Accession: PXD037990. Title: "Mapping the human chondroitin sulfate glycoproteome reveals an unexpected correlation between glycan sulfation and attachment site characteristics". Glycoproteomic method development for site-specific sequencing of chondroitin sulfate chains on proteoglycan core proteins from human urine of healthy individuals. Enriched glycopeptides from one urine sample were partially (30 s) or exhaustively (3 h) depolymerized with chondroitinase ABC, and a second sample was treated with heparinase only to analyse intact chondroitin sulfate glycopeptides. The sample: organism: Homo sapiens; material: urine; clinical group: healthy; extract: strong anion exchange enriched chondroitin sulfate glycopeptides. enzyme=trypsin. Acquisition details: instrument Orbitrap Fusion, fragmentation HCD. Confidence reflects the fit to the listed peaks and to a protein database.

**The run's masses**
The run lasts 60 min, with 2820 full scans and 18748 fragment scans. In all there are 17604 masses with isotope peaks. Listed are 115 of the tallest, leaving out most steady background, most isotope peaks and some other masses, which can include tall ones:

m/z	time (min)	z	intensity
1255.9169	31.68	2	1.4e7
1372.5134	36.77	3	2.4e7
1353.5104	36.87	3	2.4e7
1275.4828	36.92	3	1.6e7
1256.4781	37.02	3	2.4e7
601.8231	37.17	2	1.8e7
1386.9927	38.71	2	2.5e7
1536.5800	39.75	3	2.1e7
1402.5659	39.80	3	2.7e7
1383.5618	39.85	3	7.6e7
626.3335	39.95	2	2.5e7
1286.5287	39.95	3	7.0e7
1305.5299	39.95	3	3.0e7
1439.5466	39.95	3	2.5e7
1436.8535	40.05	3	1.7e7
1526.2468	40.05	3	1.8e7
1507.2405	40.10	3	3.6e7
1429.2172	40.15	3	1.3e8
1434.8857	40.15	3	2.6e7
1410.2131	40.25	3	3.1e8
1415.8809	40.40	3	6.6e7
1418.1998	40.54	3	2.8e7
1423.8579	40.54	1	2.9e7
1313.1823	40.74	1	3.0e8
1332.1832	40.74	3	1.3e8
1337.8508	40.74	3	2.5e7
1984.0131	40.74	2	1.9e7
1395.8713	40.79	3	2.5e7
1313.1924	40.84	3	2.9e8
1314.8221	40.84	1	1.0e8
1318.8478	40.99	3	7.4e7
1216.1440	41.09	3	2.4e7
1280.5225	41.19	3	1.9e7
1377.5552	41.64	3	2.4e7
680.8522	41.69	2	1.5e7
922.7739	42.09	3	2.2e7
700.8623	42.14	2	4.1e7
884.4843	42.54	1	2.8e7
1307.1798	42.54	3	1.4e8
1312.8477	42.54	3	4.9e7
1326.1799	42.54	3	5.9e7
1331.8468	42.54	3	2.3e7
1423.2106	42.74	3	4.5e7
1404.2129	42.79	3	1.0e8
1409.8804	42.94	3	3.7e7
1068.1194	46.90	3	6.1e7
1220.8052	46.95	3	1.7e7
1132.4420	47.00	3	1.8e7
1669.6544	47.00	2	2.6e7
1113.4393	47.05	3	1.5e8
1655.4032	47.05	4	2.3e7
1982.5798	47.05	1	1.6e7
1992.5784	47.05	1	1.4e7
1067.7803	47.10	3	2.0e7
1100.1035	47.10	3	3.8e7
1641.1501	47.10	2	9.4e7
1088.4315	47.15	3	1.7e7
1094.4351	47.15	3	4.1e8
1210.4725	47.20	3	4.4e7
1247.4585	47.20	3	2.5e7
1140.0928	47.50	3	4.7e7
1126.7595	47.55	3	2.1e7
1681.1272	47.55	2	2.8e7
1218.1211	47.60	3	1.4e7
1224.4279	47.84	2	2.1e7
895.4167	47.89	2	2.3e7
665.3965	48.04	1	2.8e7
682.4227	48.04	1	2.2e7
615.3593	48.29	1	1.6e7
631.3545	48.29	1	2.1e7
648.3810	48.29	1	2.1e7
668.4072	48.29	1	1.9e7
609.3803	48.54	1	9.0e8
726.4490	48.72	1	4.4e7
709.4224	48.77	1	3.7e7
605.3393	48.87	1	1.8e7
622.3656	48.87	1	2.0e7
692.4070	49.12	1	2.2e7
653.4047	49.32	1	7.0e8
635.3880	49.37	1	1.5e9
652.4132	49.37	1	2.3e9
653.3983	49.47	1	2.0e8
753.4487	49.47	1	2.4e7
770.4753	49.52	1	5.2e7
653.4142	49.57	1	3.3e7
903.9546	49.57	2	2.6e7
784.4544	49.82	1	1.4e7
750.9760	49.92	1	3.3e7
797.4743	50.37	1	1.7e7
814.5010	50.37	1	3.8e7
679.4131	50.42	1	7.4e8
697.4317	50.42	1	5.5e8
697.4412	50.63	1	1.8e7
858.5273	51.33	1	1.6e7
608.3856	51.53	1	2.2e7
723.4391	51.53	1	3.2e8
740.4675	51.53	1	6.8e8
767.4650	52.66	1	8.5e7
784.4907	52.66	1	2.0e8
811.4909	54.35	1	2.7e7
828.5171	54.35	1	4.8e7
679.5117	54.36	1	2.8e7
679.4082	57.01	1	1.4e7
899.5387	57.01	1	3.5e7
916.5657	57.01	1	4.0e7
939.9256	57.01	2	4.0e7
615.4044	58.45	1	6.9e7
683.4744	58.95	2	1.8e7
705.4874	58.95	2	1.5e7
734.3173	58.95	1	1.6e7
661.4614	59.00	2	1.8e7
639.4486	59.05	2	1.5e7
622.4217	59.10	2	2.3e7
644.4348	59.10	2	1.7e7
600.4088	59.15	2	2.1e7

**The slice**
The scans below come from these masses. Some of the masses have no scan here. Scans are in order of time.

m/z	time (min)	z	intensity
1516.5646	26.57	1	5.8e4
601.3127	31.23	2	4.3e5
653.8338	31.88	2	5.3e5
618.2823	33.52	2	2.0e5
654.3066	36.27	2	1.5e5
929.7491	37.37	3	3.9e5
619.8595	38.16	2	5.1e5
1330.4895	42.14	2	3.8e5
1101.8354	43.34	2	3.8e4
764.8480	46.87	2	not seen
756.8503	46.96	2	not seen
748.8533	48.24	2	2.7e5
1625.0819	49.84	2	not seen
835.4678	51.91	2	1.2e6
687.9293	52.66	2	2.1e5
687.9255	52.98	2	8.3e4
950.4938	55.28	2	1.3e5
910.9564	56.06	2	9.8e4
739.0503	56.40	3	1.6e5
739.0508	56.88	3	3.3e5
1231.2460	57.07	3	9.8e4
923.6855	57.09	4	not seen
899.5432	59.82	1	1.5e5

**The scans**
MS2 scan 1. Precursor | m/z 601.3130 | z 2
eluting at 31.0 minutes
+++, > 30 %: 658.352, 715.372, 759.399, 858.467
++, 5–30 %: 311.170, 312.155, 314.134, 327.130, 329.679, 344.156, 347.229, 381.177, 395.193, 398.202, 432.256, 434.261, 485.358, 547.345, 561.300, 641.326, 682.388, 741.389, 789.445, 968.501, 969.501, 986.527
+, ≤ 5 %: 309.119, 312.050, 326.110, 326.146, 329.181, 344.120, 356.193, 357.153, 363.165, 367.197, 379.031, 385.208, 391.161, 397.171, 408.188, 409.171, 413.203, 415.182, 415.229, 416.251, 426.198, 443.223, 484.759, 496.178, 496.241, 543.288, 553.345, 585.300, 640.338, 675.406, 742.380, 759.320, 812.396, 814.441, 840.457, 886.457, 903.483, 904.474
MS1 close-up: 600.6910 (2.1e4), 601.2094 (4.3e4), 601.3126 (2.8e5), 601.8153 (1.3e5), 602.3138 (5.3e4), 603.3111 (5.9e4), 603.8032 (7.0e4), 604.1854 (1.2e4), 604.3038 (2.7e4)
Ion assignments: internal QVT-H2O 311.170, internal PES 314.134, b3-H2O 326.146, b3-NH3 327.130, internal QVT 329.181, y6 2+ 329.679, b3 344.156, internal PESV 413.203, internal TPES 415.182, y4-NH3 415.229, b4-NH3 426.198, y4 432.256, b4 443.223, y9-H2O 2+ 484.759, y5-H2O 543.288, y5 561.300, y6-H2O 640.338, b6 641.326, y6 658.352, y7-H2O 741.389, y7 759.399, y8-H2O 840.457, y8 858.467, y9-NH3 969.501, y9 986.527
Potential peptides:
#1 TNQVTPESVAR	secure

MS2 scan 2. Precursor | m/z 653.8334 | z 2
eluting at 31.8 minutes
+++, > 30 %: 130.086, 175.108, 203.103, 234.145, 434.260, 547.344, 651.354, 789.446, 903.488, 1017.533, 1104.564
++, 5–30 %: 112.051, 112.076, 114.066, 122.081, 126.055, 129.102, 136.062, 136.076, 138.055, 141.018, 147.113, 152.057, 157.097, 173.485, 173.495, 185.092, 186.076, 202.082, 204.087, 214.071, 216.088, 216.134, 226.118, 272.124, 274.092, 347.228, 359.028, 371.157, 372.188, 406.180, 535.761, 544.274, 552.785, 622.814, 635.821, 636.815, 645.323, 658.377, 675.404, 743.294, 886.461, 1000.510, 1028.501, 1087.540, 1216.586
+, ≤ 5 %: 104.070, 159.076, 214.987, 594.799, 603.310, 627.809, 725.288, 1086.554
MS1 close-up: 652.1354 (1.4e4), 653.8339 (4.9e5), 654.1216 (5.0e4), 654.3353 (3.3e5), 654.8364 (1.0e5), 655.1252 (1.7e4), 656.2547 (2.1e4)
Ion assignments: y1-H2O 129.102, y1-NH3 130.086, y1 147.113, a2 175.108, b2-H2O 185.092, internal SN 202.082, b2 203.103, y2-H2O 216.134, y2 234.145, b3-H2O 272.124, y3 347.228, y4 434.260, y10-NH3 2+ 544.274, y5 547.344, y10 2+ 552.785, y11-NH3 2+ 594.799, y11 2+ 603.310, p-NH3 2+ 645.323, y6-NH3 658.377, y6 675.404, b7-NH3 743.294, y7 789.446, y8-NH3 886.461, y8 903.488, y9-NH3 1000.510, y9 1017.533, y10-H2O 1086.554, y10-NH3 1087.540, y10 1104.564
Potential peptides:
#1 TTSNNNQLSLSK	secure

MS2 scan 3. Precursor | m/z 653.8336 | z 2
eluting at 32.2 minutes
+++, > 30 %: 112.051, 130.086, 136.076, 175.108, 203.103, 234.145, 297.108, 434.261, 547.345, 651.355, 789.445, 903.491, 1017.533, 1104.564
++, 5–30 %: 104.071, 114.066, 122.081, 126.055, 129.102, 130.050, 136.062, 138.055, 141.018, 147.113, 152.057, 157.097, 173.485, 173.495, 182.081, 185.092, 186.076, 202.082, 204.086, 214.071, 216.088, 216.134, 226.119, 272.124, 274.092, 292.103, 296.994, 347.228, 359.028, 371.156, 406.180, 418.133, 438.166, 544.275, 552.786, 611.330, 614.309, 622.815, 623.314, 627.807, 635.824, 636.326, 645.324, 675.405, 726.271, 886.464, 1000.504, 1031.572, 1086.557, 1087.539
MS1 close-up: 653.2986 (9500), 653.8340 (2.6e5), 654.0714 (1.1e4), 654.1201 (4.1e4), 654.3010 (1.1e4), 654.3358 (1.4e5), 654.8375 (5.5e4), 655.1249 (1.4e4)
The same precursor as scan 2 and at about the same time. The peaks in common include scan 2's y4, y5, y6, y7, y8, y9, y10 and y10 2+.
Ion assignments: y1-H2O 129.102, y1-NH3 130.086, y1 147.113, a2 175.108, b2-H2O 185.092, internal SN 202.082, b2 203.103, y2-H2O 216.134, y2 234.145, b3-H2O 272.124, y3 347.228, y4 434.261, y10-NH3 2+ 544.275, y5 547.345, y10 2+ 552.786, p-NH3 2+ 645.324, y6 675.405, y7 789.445, y8-NH3 886.464, y8 903.491, y9-NH3 1000.504, y9 1017.533, y10-H2O 1086.557, y10-NH3 1087.539, y10 1104.564
Potential peptides:
#1 TTSNNNQLSLSK	secure

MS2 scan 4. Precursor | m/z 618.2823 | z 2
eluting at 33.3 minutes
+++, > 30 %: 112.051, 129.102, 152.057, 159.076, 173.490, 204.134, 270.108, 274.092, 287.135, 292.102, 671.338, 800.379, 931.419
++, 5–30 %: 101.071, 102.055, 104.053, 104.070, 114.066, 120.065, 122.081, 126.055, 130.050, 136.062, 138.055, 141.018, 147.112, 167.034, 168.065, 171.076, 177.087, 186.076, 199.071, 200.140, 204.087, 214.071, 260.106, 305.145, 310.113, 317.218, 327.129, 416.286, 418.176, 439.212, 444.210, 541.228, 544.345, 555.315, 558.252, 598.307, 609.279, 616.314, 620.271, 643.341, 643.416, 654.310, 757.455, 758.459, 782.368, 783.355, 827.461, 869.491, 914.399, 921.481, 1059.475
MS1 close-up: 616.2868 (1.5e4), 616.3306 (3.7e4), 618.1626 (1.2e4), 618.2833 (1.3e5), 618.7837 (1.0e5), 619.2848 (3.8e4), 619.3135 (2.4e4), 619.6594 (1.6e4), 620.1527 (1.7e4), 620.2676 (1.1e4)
Ion assignments: imm(Q) 101.071, y1-H2O 102.055, imm(M) 104.053, y1 120.065, y2-H2O 159.076, y2 177.087, b2 200.140, y3-H2O 287.135, y3 305.145, y4-H2O 418.176, b4 444.210, b5-NH3 541.228, b5 558.252, p-H2O 2+ 609.279, a6 643.341, b6-NH3 654.310, b6 671.338, b7-H2O 782.368, b7-NH3 783.355, b7 800.379, b8-NH3 914.399, b8 931.419, b9 1059.475
Potential peptides:
#1 AKEDNIEMQGT	secure

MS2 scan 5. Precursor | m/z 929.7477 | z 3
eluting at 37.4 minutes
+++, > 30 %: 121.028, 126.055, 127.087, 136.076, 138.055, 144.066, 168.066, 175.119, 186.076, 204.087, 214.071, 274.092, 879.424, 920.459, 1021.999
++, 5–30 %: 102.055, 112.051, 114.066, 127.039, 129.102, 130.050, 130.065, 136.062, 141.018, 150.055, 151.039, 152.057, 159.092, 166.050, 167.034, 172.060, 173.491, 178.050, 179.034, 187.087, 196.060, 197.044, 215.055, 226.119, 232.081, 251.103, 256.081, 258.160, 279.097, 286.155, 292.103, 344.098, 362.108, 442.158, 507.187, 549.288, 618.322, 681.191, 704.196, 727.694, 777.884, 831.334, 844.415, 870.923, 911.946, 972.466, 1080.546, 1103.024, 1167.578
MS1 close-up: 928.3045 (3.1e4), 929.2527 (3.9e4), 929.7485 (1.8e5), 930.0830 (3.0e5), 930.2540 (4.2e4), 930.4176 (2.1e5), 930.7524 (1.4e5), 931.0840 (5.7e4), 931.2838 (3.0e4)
Ion assignments: imm(E) 102.055, HexNAc fragment 138.055, HexNAc fragment 144.066, imm(W) 159.092, HexNAc-2H2O 168.066, y1 175.119, HexNAc-H2O 186.076, HexNAc 204.087, a2 258.160, NeuAc-H2O 274.092, b2 286.155, NeuAc 292.103, y9 2+ 549.288, y5 618.322, y14 2+ 777.884, y7 844.415, y15 2+ 870.923, Y0 2+ 920.459, Y1 2+ 1021.999, y9-NH3 1080.546, y10-NH3 1167.578
Potential peptides:
#1 VWGQGQSPRPENSLER, carrying O-linked sugar of composition HexNAc1Hex1NeuAc2 (+947.323 Da) at an undetermined site	probable

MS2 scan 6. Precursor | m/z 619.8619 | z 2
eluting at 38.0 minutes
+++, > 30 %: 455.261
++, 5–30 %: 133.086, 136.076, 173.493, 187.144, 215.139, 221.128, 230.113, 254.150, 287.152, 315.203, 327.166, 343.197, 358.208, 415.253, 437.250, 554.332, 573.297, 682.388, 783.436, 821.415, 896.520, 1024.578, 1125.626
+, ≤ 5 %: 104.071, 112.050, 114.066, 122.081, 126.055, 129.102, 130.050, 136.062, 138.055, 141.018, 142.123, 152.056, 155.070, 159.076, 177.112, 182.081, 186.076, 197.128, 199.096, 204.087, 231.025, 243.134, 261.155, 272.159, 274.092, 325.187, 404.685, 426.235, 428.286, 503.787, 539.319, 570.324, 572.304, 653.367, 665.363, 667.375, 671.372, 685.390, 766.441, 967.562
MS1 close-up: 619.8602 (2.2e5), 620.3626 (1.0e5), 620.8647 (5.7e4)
Ion assignments: y1-H2O 129.102, internal TG 159.076, a2 187.144, b2-H2O 197.128, b2 215.139, internal TQ 230.113, b3-H2O 254.150, y3 261.155, b3 272.159, a4 315.203, b4-H2O 325.187, b4 343.197, y4 358.208, internal TQVP 426.235, y5 455.261, y11-H2O 2+ 503.787, b6-H2O 539.319, y6 554.332, y7-NH3 665.363, b7-H2O 667.375, y7 682.388, b7 685.390, b8-H2O 766.441, y8 783.436, y9 896.520, y10 967.562, y11 1024.578, y12 1125.626
Potential peptides:
#1 ITGALTQVPPGGK	secure

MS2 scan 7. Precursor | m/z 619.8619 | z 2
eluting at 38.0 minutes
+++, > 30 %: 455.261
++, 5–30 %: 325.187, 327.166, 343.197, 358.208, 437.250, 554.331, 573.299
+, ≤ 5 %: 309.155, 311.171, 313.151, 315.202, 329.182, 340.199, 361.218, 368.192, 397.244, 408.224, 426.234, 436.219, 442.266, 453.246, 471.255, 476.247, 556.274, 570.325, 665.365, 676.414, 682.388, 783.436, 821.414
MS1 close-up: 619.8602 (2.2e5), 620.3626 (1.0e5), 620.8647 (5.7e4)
Same precursor as scan 6 and at about the same time. The peaks in common include that scan's b4, y4, y5, y6, y7 and y8.
Ion assignments: internal PPGG 309.155, internal TQV-H2O 311.171, a4 315.202, b4-H2O 325.187, internal TQV 329.182, y4-H2O 340.199, b4 343.197, y4 358.208, internal TQVP 426.234, internal LTQV 442.266, y5 455.261, y6 554.331, y7-NH3 665.365, y7 682.388, y8 783.436
Potential peptides:
#1 ITGALTQVPPGGK	secure

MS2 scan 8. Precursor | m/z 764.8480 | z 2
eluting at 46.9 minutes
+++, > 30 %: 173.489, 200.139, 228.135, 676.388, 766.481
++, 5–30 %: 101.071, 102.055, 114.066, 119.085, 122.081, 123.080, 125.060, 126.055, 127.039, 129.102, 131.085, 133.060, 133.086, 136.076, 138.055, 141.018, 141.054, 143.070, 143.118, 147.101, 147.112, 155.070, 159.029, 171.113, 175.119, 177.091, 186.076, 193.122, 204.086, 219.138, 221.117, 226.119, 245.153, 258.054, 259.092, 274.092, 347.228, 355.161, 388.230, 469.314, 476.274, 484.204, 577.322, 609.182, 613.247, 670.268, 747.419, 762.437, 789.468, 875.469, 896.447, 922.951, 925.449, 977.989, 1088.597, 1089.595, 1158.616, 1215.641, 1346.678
Ion assignments: imm(Q) 101.071, imm(Y) 136.076, y1 175.119, y3 388.230, y6 747.419, y7 875.469
Potential peptides:
#1 M[Oxidation]DNNYQM[Oxidation]VLNVR	probable

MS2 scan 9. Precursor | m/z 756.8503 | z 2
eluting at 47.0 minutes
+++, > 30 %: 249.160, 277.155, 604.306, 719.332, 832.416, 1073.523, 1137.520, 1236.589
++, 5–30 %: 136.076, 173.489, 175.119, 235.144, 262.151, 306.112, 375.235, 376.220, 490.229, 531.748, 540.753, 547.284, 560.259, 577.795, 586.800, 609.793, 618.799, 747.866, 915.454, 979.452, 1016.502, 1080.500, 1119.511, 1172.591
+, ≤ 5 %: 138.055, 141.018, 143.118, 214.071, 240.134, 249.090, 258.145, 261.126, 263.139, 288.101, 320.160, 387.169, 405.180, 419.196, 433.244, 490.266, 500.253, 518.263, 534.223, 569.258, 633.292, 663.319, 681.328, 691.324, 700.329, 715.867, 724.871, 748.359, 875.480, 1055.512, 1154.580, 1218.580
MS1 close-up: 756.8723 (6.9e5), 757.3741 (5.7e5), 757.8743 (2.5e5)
Ion assignments: imm(Y) 136.076, y1 175.119, y11 2+ 691.324, y7 875.480
Potential peptides:
#1 MDNNYQM[Oxidation]VLNVR	probable

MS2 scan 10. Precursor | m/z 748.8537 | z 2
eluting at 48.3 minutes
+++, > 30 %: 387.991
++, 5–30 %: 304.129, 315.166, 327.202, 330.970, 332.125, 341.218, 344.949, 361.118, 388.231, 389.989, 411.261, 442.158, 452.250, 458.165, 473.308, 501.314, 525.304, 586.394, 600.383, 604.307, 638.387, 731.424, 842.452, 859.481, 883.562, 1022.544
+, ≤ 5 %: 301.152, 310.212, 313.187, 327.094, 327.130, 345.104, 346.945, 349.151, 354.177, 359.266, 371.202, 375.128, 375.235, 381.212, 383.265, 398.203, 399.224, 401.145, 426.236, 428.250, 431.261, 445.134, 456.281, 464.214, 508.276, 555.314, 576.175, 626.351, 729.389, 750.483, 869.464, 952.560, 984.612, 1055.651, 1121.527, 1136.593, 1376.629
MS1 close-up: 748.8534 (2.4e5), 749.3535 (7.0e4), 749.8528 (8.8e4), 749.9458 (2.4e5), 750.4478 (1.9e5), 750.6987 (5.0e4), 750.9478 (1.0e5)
Ion assignments: internal VLN 327.202, b3 361.118, y3-NH3 371.202, y3 388.231, y4 501.314, y5 600.383, y6 731.424, y7-NH3 842.452, y7 859.481, y8 1022.544, y9 1136.593
Potential peptides:
#1 MDNNYQMVLNVR	secure

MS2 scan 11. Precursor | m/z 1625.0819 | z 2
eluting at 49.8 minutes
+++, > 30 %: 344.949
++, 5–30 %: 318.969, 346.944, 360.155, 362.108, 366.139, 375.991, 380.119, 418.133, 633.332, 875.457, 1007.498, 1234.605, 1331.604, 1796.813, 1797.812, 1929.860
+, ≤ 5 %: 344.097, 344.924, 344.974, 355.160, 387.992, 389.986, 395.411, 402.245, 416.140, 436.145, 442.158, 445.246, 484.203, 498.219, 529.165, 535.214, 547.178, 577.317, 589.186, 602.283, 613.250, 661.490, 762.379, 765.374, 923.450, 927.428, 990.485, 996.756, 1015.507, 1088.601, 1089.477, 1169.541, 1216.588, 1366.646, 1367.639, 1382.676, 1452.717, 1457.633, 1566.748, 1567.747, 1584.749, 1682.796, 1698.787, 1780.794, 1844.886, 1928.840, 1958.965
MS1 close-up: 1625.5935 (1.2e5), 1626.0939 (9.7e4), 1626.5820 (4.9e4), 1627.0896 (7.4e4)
Ion assignments: nothing assigned
Potential peptides: unidentified

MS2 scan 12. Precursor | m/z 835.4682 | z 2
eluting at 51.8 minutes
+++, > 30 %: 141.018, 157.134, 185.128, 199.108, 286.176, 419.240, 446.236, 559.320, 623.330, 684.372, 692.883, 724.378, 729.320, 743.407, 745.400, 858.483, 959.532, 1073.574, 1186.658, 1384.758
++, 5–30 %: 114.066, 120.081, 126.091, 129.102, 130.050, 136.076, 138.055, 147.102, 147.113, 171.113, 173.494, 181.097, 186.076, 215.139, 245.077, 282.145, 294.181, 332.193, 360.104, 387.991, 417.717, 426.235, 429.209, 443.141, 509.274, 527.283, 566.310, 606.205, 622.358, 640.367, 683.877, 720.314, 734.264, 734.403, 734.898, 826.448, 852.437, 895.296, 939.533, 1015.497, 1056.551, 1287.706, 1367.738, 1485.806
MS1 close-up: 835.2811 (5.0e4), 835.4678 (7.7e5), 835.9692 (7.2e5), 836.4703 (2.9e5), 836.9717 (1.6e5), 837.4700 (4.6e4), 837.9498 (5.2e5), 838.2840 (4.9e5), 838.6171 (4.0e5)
Ion assignments: y1-H2O 129.102, y1 147.113, a2 157.134, internal TP-CO 171.113, internal TP-H2O 181.097, b2 185.128, internal TP 199.108, internal IT 215.139, b3 286.176, y3 332.193, internal PTLN 426.235, y4-NH3 429.209, y4 446.236, internal PTLNT 527.283, y5 559.320, internal PTLNTL 640.367, y12-H2O 2+ 683.877, y12-NH3 2+ 684.372, y12 2+ 692.883, y13-H2O 2+ 734.403, y13-NH3 2+ 734.898, y13 2+ 743.407, y6 745.400, y7 858.483, y8 959.532, y9-NH3 1056.551, y9 1073.574, y10 1186.658, y11 1287.706, y12-NH3 1367.738, y12 1384.758, y13 1485.806
Potential peptides:
#1 AITPTLNTLWINGQK	secure

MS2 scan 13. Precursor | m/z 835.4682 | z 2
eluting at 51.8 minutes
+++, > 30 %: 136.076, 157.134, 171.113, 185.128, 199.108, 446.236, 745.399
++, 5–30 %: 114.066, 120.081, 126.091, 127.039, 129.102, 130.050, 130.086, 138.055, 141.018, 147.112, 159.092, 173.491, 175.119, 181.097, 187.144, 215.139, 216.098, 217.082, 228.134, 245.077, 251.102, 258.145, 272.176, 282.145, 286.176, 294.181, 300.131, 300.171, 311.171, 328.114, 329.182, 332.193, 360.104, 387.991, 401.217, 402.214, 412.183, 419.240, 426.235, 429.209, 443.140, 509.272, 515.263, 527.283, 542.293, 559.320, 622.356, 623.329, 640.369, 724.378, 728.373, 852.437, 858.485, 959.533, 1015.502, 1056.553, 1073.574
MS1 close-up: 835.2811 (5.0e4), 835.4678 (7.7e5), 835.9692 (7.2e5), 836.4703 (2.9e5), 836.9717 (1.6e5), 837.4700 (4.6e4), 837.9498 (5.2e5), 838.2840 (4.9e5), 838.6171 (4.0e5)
Same precursor as scan 12 and at about the same time. Shared peaks include scan 12's y1, y3, y4, y5, y6, y7, y8 and y9.
Ion assignments: y1-H2O 129.102, y1-NH3 130.086, y1 147.112, a2 157.134, imm(W) 159.092, b2 185.128, y2-NH3 258.145, b3 286.176, internal NGQ 300.131, internal TLN-H2O 311.171, internal TLN 329.182, y3 332.193, internal TLW 401.217, internal PTLN 426.235, y4-NH3 429.209, y4 446.236, internal NTLW 515.263, internal PTLNT 527.283, y5-NH3 542.293, y5 559.320, internal PTLNTL 640.369, y6-NH3 728.373, y6 745.399, y7 858.485, y8 959.533, y9-NH3 1056.553, y9 1073.574
Potential peptides:
#1 AITPTLNTLWINGQK	secure

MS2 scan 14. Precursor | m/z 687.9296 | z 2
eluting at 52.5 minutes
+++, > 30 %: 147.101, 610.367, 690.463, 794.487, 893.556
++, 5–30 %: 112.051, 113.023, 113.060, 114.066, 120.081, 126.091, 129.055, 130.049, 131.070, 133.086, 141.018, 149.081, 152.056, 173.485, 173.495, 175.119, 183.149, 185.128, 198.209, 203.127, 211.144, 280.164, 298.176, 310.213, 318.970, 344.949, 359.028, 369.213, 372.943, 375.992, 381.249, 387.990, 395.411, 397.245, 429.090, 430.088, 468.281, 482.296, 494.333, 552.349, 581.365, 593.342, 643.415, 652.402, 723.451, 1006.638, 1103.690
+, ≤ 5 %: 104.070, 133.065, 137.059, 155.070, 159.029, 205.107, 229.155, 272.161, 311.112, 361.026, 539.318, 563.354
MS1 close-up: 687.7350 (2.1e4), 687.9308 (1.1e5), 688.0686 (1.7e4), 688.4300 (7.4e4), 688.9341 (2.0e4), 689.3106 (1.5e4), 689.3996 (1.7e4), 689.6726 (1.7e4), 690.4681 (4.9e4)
Ion assignments: y1 175.119, b2 185.128, b3 272.161, internal SPL-H2O 280.164, internal SPL 298.176, internal PLV 310.213, b4 369.213, internal PLVA 381.249, internal SPLV 397.245, b5 482.296, internal PLVAL 494.333, y10 2+ 552.349, b6-H2O 563.354, b6 581.365, y5-NH3 593.342, y5 610.367, b7 652.402, y6 723.451, y7 794.487, y8 893.556, y9 1006.638, y10 1103.690
Potential peptides:
#1 IASPLVALPPLQR	secure

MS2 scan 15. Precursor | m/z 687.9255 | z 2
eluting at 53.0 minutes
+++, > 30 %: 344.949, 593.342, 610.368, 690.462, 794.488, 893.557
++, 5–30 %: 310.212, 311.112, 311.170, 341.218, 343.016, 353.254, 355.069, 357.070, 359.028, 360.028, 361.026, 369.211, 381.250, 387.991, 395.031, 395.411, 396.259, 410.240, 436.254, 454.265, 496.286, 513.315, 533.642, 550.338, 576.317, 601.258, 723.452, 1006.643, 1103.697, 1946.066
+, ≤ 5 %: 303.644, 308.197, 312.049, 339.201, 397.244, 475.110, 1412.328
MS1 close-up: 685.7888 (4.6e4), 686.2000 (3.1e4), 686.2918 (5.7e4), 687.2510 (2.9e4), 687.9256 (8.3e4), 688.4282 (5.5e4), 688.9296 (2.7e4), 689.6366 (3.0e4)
The same precursor as scan 14 and at about the same time. Shared peaks include scan 14's b4, y5, y6, y7, y8, y9 and y10.
Ion assignments: internal LPP 308.197, internal PLV 310.212, internal PLQ 339.201, a4 341.218, b4 369.211, internal PLVA 381.250, internal SPLV 397.244, internal PPLQ 436.254, y4-NH3 496.286, y4 513.315, y5-NH3 593.342, y5 610.368, y6 723.452, y7 794.488, y8 893.557, y9 1006.643, y10 1103.697
Potential peptides:
#1 IASPLVALPPLQR	secure

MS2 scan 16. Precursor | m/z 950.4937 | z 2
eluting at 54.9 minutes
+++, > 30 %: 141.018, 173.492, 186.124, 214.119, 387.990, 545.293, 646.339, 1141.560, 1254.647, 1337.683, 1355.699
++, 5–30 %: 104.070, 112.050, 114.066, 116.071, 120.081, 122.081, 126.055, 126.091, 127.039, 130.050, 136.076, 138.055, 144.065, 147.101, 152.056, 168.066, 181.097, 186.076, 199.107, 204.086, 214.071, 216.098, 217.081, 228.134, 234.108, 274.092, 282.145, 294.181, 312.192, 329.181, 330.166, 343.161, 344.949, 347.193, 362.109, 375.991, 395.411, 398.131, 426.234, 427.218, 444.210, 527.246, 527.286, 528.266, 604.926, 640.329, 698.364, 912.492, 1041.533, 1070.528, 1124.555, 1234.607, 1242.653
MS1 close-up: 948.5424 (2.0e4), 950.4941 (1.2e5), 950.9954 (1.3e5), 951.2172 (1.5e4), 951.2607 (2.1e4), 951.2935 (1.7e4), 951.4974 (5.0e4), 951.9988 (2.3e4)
Ion assignments: imm(F) 120.081, internal TP-H2O 181.097, a2 186.124, internal TP 199.107, b2 214.119, y2-H2O 216.098, y2-NH3 217.081, internal LN 228.134, y2 234.108, internal ITP-H2O 294.181, internal ITP 312.192, y3-H2O 329.181, y3-NH3 330.166, b3 343.161, y3 347.193, internal PTLN 426.234, b4 444.210, b5-H2O 527.246, y5-H2O 527.286, y5-NH3 528.266, y5 545.293, b6-H2O 640.329, y6 646.339, b9 1070.528, b10 1141.560, y11 1242.653, b11 1254.647, b12-H2O 1337.683, b12 1355.699
Potential peptides:
#1 NVETTLFQHAITPTLNT	secure

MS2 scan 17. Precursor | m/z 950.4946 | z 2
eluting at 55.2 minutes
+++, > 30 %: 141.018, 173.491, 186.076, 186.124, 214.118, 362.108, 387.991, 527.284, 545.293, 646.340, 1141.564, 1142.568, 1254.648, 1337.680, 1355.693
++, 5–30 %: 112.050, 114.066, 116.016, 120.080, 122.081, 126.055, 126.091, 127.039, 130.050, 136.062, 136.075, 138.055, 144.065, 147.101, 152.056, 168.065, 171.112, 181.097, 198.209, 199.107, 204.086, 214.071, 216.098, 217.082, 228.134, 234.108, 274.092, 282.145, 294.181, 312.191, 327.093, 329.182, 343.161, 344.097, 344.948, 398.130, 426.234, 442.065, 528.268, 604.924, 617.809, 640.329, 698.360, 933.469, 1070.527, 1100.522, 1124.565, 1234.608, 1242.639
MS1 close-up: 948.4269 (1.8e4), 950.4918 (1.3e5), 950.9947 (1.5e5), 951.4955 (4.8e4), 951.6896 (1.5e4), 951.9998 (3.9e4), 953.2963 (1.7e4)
The same precursor as scan 16 and at about the same time. The peaks in common include that scan's b9, b10, b11, b12, y2, y5, y6 and y11.
Ion assignments: imm(F) 120.080, internal TP-CO 171.112, internal TP-H2O 181.097, a2 186.124, internal TP 199.107, b2 214.118, y2-H2O 216.098, y2-NH3 217.082, internal LN 228.134, y2 234.108, internal ITP-H2O 294.181, internal ITP 312.191, y3-H2O 329.182, b3 343.161, internal PTLN 426.234, y5-H2O 527.284, y5-NH3 528.268, y5 545.293, b6-H2O 640.329, y6 646.340, b8 933.469, b9 1070.527, b10 1141.564, b10 M+1 1142.568, y11 1242.639, b11 1254.648, b12-H2O 1337.680, b12 1355.693
Potential peptides:
#1 NVETTLFQHAITPTLNT	secure

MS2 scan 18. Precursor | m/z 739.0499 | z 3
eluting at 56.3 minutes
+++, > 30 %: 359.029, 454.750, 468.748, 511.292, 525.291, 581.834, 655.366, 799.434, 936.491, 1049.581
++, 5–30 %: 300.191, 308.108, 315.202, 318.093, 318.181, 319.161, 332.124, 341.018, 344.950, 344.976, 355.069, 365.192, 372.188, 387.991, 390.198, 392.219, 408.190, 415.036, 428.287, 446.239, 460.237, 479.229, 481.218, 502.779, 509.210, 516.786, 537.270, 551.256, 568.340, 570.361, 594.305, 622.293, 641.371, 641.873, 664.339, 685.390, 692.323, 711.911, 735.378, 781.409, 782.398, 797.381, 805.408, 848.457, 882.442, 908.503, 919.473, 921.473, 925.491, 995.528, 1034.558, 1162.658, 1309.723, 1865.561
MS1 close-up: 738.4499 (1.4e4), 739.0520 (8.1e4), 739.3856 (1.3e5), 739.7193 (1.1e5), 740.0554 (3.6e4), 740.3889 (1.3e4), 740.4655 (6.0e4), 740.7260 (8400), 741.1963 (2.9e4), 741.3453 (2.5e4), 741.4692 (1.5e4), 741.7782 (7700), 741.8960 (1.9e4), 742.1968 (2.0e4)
Ion assignments: internal SVL 300.191, y3 308.108, b3 315.202, internal FIG 318.181, internal NHL 365.192, internal IGSN 372.188, b4 428.287, b9-NH3 2+ 460.237, b9 2+ 468.748, b10 2+ 525.291, b6 570.361, b11 2+ 581.834, b12 2+ 655.366, b7 685.390, b13 2+ 711.911, b8-NH3 782.398, b8 799.434, b9-NH3 919.473, b9 936.491, b10 1049.581, b11 1162.658, b12 1309.723
Potential peptides:
#1 KSVLAADNHLIFIGSNINSSD	secure

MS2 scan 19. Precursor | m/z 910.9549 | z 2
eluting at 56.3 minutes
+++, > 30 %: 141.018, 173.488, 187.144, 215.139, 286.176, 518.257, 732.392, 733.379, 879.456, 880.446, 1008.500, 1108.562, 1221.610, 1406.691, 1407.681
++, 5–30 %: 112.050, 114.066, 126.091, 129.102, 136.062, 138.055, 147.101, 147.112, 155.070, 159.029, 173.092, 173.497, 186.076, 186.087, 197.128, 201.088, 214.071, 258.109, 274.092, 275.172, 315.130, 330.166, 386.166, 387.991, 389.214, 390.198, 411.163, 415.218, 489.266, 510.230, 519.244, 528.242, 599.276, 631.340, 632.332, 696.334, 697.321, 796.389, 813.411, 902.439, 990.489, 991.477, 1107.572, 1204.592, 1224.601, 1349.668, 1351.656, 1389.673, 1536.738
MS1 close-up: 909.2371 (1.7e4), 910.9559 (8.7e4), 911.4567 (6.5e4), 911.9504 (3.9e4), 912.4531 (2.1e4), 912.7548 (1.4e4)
Ion assignments: y1-H2O 129.102, y1 147.112, internal AE-CO 173.092, internal GQ 186.087, a2 187.144, b2-H2O 197.128, internal AE 201.088, b2 215.139, internal AEG 258.109, y3 275.172, b3 286.176, internal EGQ 315.130, internal AEGQ 386.166, y4 389.214, b4 415.218, y5 518.257, y6 631.340, b7-H2O 696.334, b7-NH3 697.321, y7 732.392, b8-NH3 796.389, b8 813.411, y8 879.456, p-NH3 2+ 902.439, y9-H2O 990.489, y9-NH3 991.477, y9 1008.500, y10 1107.572, y11-NH3 1204.592, y11 1221.610, y12 1349.668, y13-NH3 1389.673, y13 1406.691
Potential peptides:
#1 TLAEGQNVEFTIENGAK	secure

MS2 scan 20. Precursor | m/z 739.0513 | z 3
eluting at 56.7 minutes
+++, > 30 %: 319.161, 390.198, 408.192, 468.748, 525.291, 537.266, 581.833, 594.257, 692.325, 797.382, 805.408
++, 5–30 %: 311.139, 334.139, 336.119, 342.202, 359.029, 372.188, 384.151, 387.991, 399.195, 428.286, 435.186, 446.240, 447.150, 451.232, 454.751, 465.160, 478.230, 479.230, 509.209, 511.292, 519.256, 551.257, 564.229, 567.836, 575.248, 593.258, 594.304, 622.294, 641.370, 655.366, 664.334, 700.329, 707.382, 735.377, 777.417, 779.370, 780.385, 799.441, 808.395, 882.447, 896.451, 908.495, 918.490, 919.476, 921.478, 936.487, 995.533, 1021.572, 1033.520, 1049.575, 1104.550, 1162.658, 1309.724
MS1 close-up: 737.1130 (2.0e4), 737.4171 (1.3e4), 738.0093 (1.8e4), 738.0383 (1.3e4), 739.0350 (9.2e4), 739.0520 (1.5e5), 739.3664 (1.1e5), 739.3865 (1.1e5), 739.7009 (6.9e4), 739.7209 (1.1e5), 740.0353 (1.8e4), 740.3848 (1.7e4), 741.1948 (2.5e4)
Same precursor as scan 18 and at about the same time. Shared peaks include that scan's b9, b9 2+, b10, b10 2+, b11, b11 2+, b12 and b12 2+.
Ion assignments: internal IGSN 372.188, b4 428.286, b9 2+ 468.748, b10 2+ 525.291, b11 2+ 581.833, b12 2+ 655.366, a9 908.495, b9 936.487, a10 1021.572, b10 1049.575, b11 1162.658, b12 1309.724
Potential peptides:
#1 KSVLAADNHLIFIGSNINSSD	probable

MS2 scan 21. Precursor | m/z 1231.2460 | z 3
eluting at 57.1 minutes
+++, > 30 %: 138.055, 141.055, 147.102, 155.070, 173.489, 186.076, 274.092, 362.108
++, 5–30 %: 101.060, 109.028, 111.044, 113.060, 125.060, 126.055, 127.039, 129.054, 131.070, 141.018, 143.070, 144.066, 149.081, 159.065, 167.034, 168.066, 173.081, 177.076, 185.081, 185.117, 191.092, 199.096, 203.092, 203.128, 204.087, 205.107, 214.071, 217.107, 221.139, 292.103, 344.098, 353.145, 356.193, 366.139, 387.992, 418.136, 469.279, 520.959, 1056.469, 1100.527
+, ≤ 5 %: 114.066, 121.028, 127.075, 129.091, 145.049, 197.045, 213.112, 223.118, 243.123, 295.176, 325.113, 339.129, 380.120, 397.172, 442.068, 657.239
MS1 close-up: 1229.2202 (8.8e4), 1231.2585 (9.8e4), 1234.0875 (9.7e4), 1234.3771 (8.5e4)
Ion assignments: b3 356.193, b4 469.279, y19 2+ 1056.469
Potential peptides:
#1 LNQLPAAGIEEMLLSTESYSGANTLNNNSM[Oxidation]FAM[Oxidation]K	outside chance
#2 LNQLPAAGIEEM[Oxidation]LLSTESYSGANTLNNNSM[Oxidation]FAMK	outside chance
#3 LNQLPAAGIEEM[Oxidation]LLSTESYSGANTLNNNSMFAM[Oxidation]K	outside chance

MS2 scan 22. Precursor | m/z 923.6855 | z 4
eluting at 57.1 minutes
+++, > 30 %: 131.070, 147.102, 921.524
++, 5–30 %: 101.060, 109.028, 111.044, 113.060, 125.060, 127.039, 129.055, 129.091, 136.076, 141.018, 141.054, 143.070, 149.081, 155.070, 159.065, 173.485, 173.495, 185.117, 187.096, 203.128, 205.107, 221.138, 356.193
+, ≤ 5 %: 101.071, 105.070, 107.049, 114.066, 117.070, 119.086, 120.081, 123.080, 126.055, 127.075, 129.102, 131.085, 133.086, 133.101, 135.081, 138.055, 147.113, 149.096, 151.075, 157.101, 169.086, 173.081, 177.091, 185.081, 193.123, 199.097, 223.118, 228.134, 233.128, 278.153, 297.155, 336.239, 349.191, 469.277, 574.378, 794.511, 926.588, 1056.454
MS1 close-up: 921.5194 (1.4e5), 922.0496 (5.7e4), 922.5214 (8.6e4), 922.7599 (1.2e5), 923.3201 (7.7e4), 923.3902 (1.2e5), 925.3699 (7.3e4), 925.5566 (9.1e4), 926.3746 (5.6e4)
Ion assignments: imm(Q) 101.071, imm(F) 120.081, y1-H2O 129.102, imm(Y) 136.076, y1 147.113, b2 228.134, y2 278.153, y3 349.191, b3 356.193, b4 469.277
Potential peptides:
#1 LNQLPAAGIEEM[Oxidation]LLSTESYSGANTLNNNSM[Oxidation]FAMK	uncertain
#2 LNQLP[Oxidation]AAGIEEM[Oxidation]LLSTESYSGANTLNNNSMFAMK	outside chance

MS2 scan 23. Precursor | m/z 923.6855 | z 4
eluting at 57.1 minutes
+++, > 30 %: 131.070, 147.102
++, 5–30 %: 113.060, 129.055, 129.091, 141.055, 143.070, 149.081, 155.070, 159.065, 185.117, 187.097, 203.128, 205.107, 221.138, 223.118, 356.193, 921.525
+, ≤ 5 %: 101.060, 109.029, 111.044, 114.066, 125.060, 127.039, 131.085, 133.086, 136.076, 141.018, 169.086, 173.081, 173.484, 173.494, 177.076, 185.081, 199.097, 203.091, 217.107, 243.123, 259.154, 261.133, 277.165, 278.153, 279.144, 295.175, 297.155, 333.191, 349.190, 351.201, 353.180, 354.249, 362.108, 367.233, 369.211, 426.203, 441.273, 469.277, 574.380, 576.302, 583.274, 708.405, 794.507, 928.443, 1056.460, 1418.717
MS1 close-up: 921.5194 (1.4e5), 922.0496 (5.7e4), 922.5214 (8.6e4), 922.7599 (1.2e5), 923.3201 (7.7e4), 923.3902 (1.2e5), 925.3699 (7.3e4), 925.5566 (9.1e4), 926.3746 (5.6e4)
Ion assignments: imm(Y) 136.076, y2 278.153, y3 349.190, b3 356.193, b4 469.277, b7 708.405
Potential peptides:
#1 LNQLPAAGIEEM[Oxidation]LLSTESYSGANTLNNNSM[Oxidation]FAMK	uncertain

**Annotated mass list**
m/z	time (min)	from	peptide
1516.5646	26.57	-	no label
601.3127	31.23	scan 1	TNQVTPESVAR
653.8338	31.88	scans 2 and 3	TTSNNNQLSLSK
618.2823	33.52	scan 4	AKEDNIEMQGT
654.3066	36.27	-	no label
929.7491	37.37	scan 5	VWGQGQSPRPENSLER and O-linked sugar of composition HexNAc1Hex1NeuAc2 (+947.323 Da), position not fixed by the fragments
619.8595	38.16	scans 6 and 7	ITGALTQVPPGGK
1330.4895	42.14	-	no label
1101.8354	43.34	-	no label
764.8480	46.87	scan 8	M[Oxidation]DNNYQM[Oxidation]VLNVR
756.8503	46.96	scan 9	MDNNYQM[Oxidation]VLNVR
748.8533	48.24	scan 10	MDNNYQMVLNVR
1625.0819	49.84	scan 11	no label
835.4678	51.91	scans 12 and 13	AITPTLNTLWINGQK
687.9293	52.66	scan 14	IASPLVALPPLQR
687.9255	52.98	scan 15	IASPLVALPPLQR
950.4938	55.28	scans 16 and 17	NVETTLFQHAITPTLNT
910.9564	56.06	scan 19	TLAEGQNVEFTIENGAK
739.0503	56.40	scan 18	KSVLAADNHLIFIGSNINSSD
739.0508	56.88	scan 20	KSVLAADNHLIFIGSNINSSD
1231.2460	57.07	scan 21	LNQLPAAGIEEMLLSTESYSGANTLNNNSM[Oxidation]FAM[Oxidation]K (only a guess)
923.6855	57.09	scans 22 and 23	LNQLPAAGIEEM[Oxidation]LLSTESYSGANTLNNNSM[Oxidation]FAMK (uncertain)
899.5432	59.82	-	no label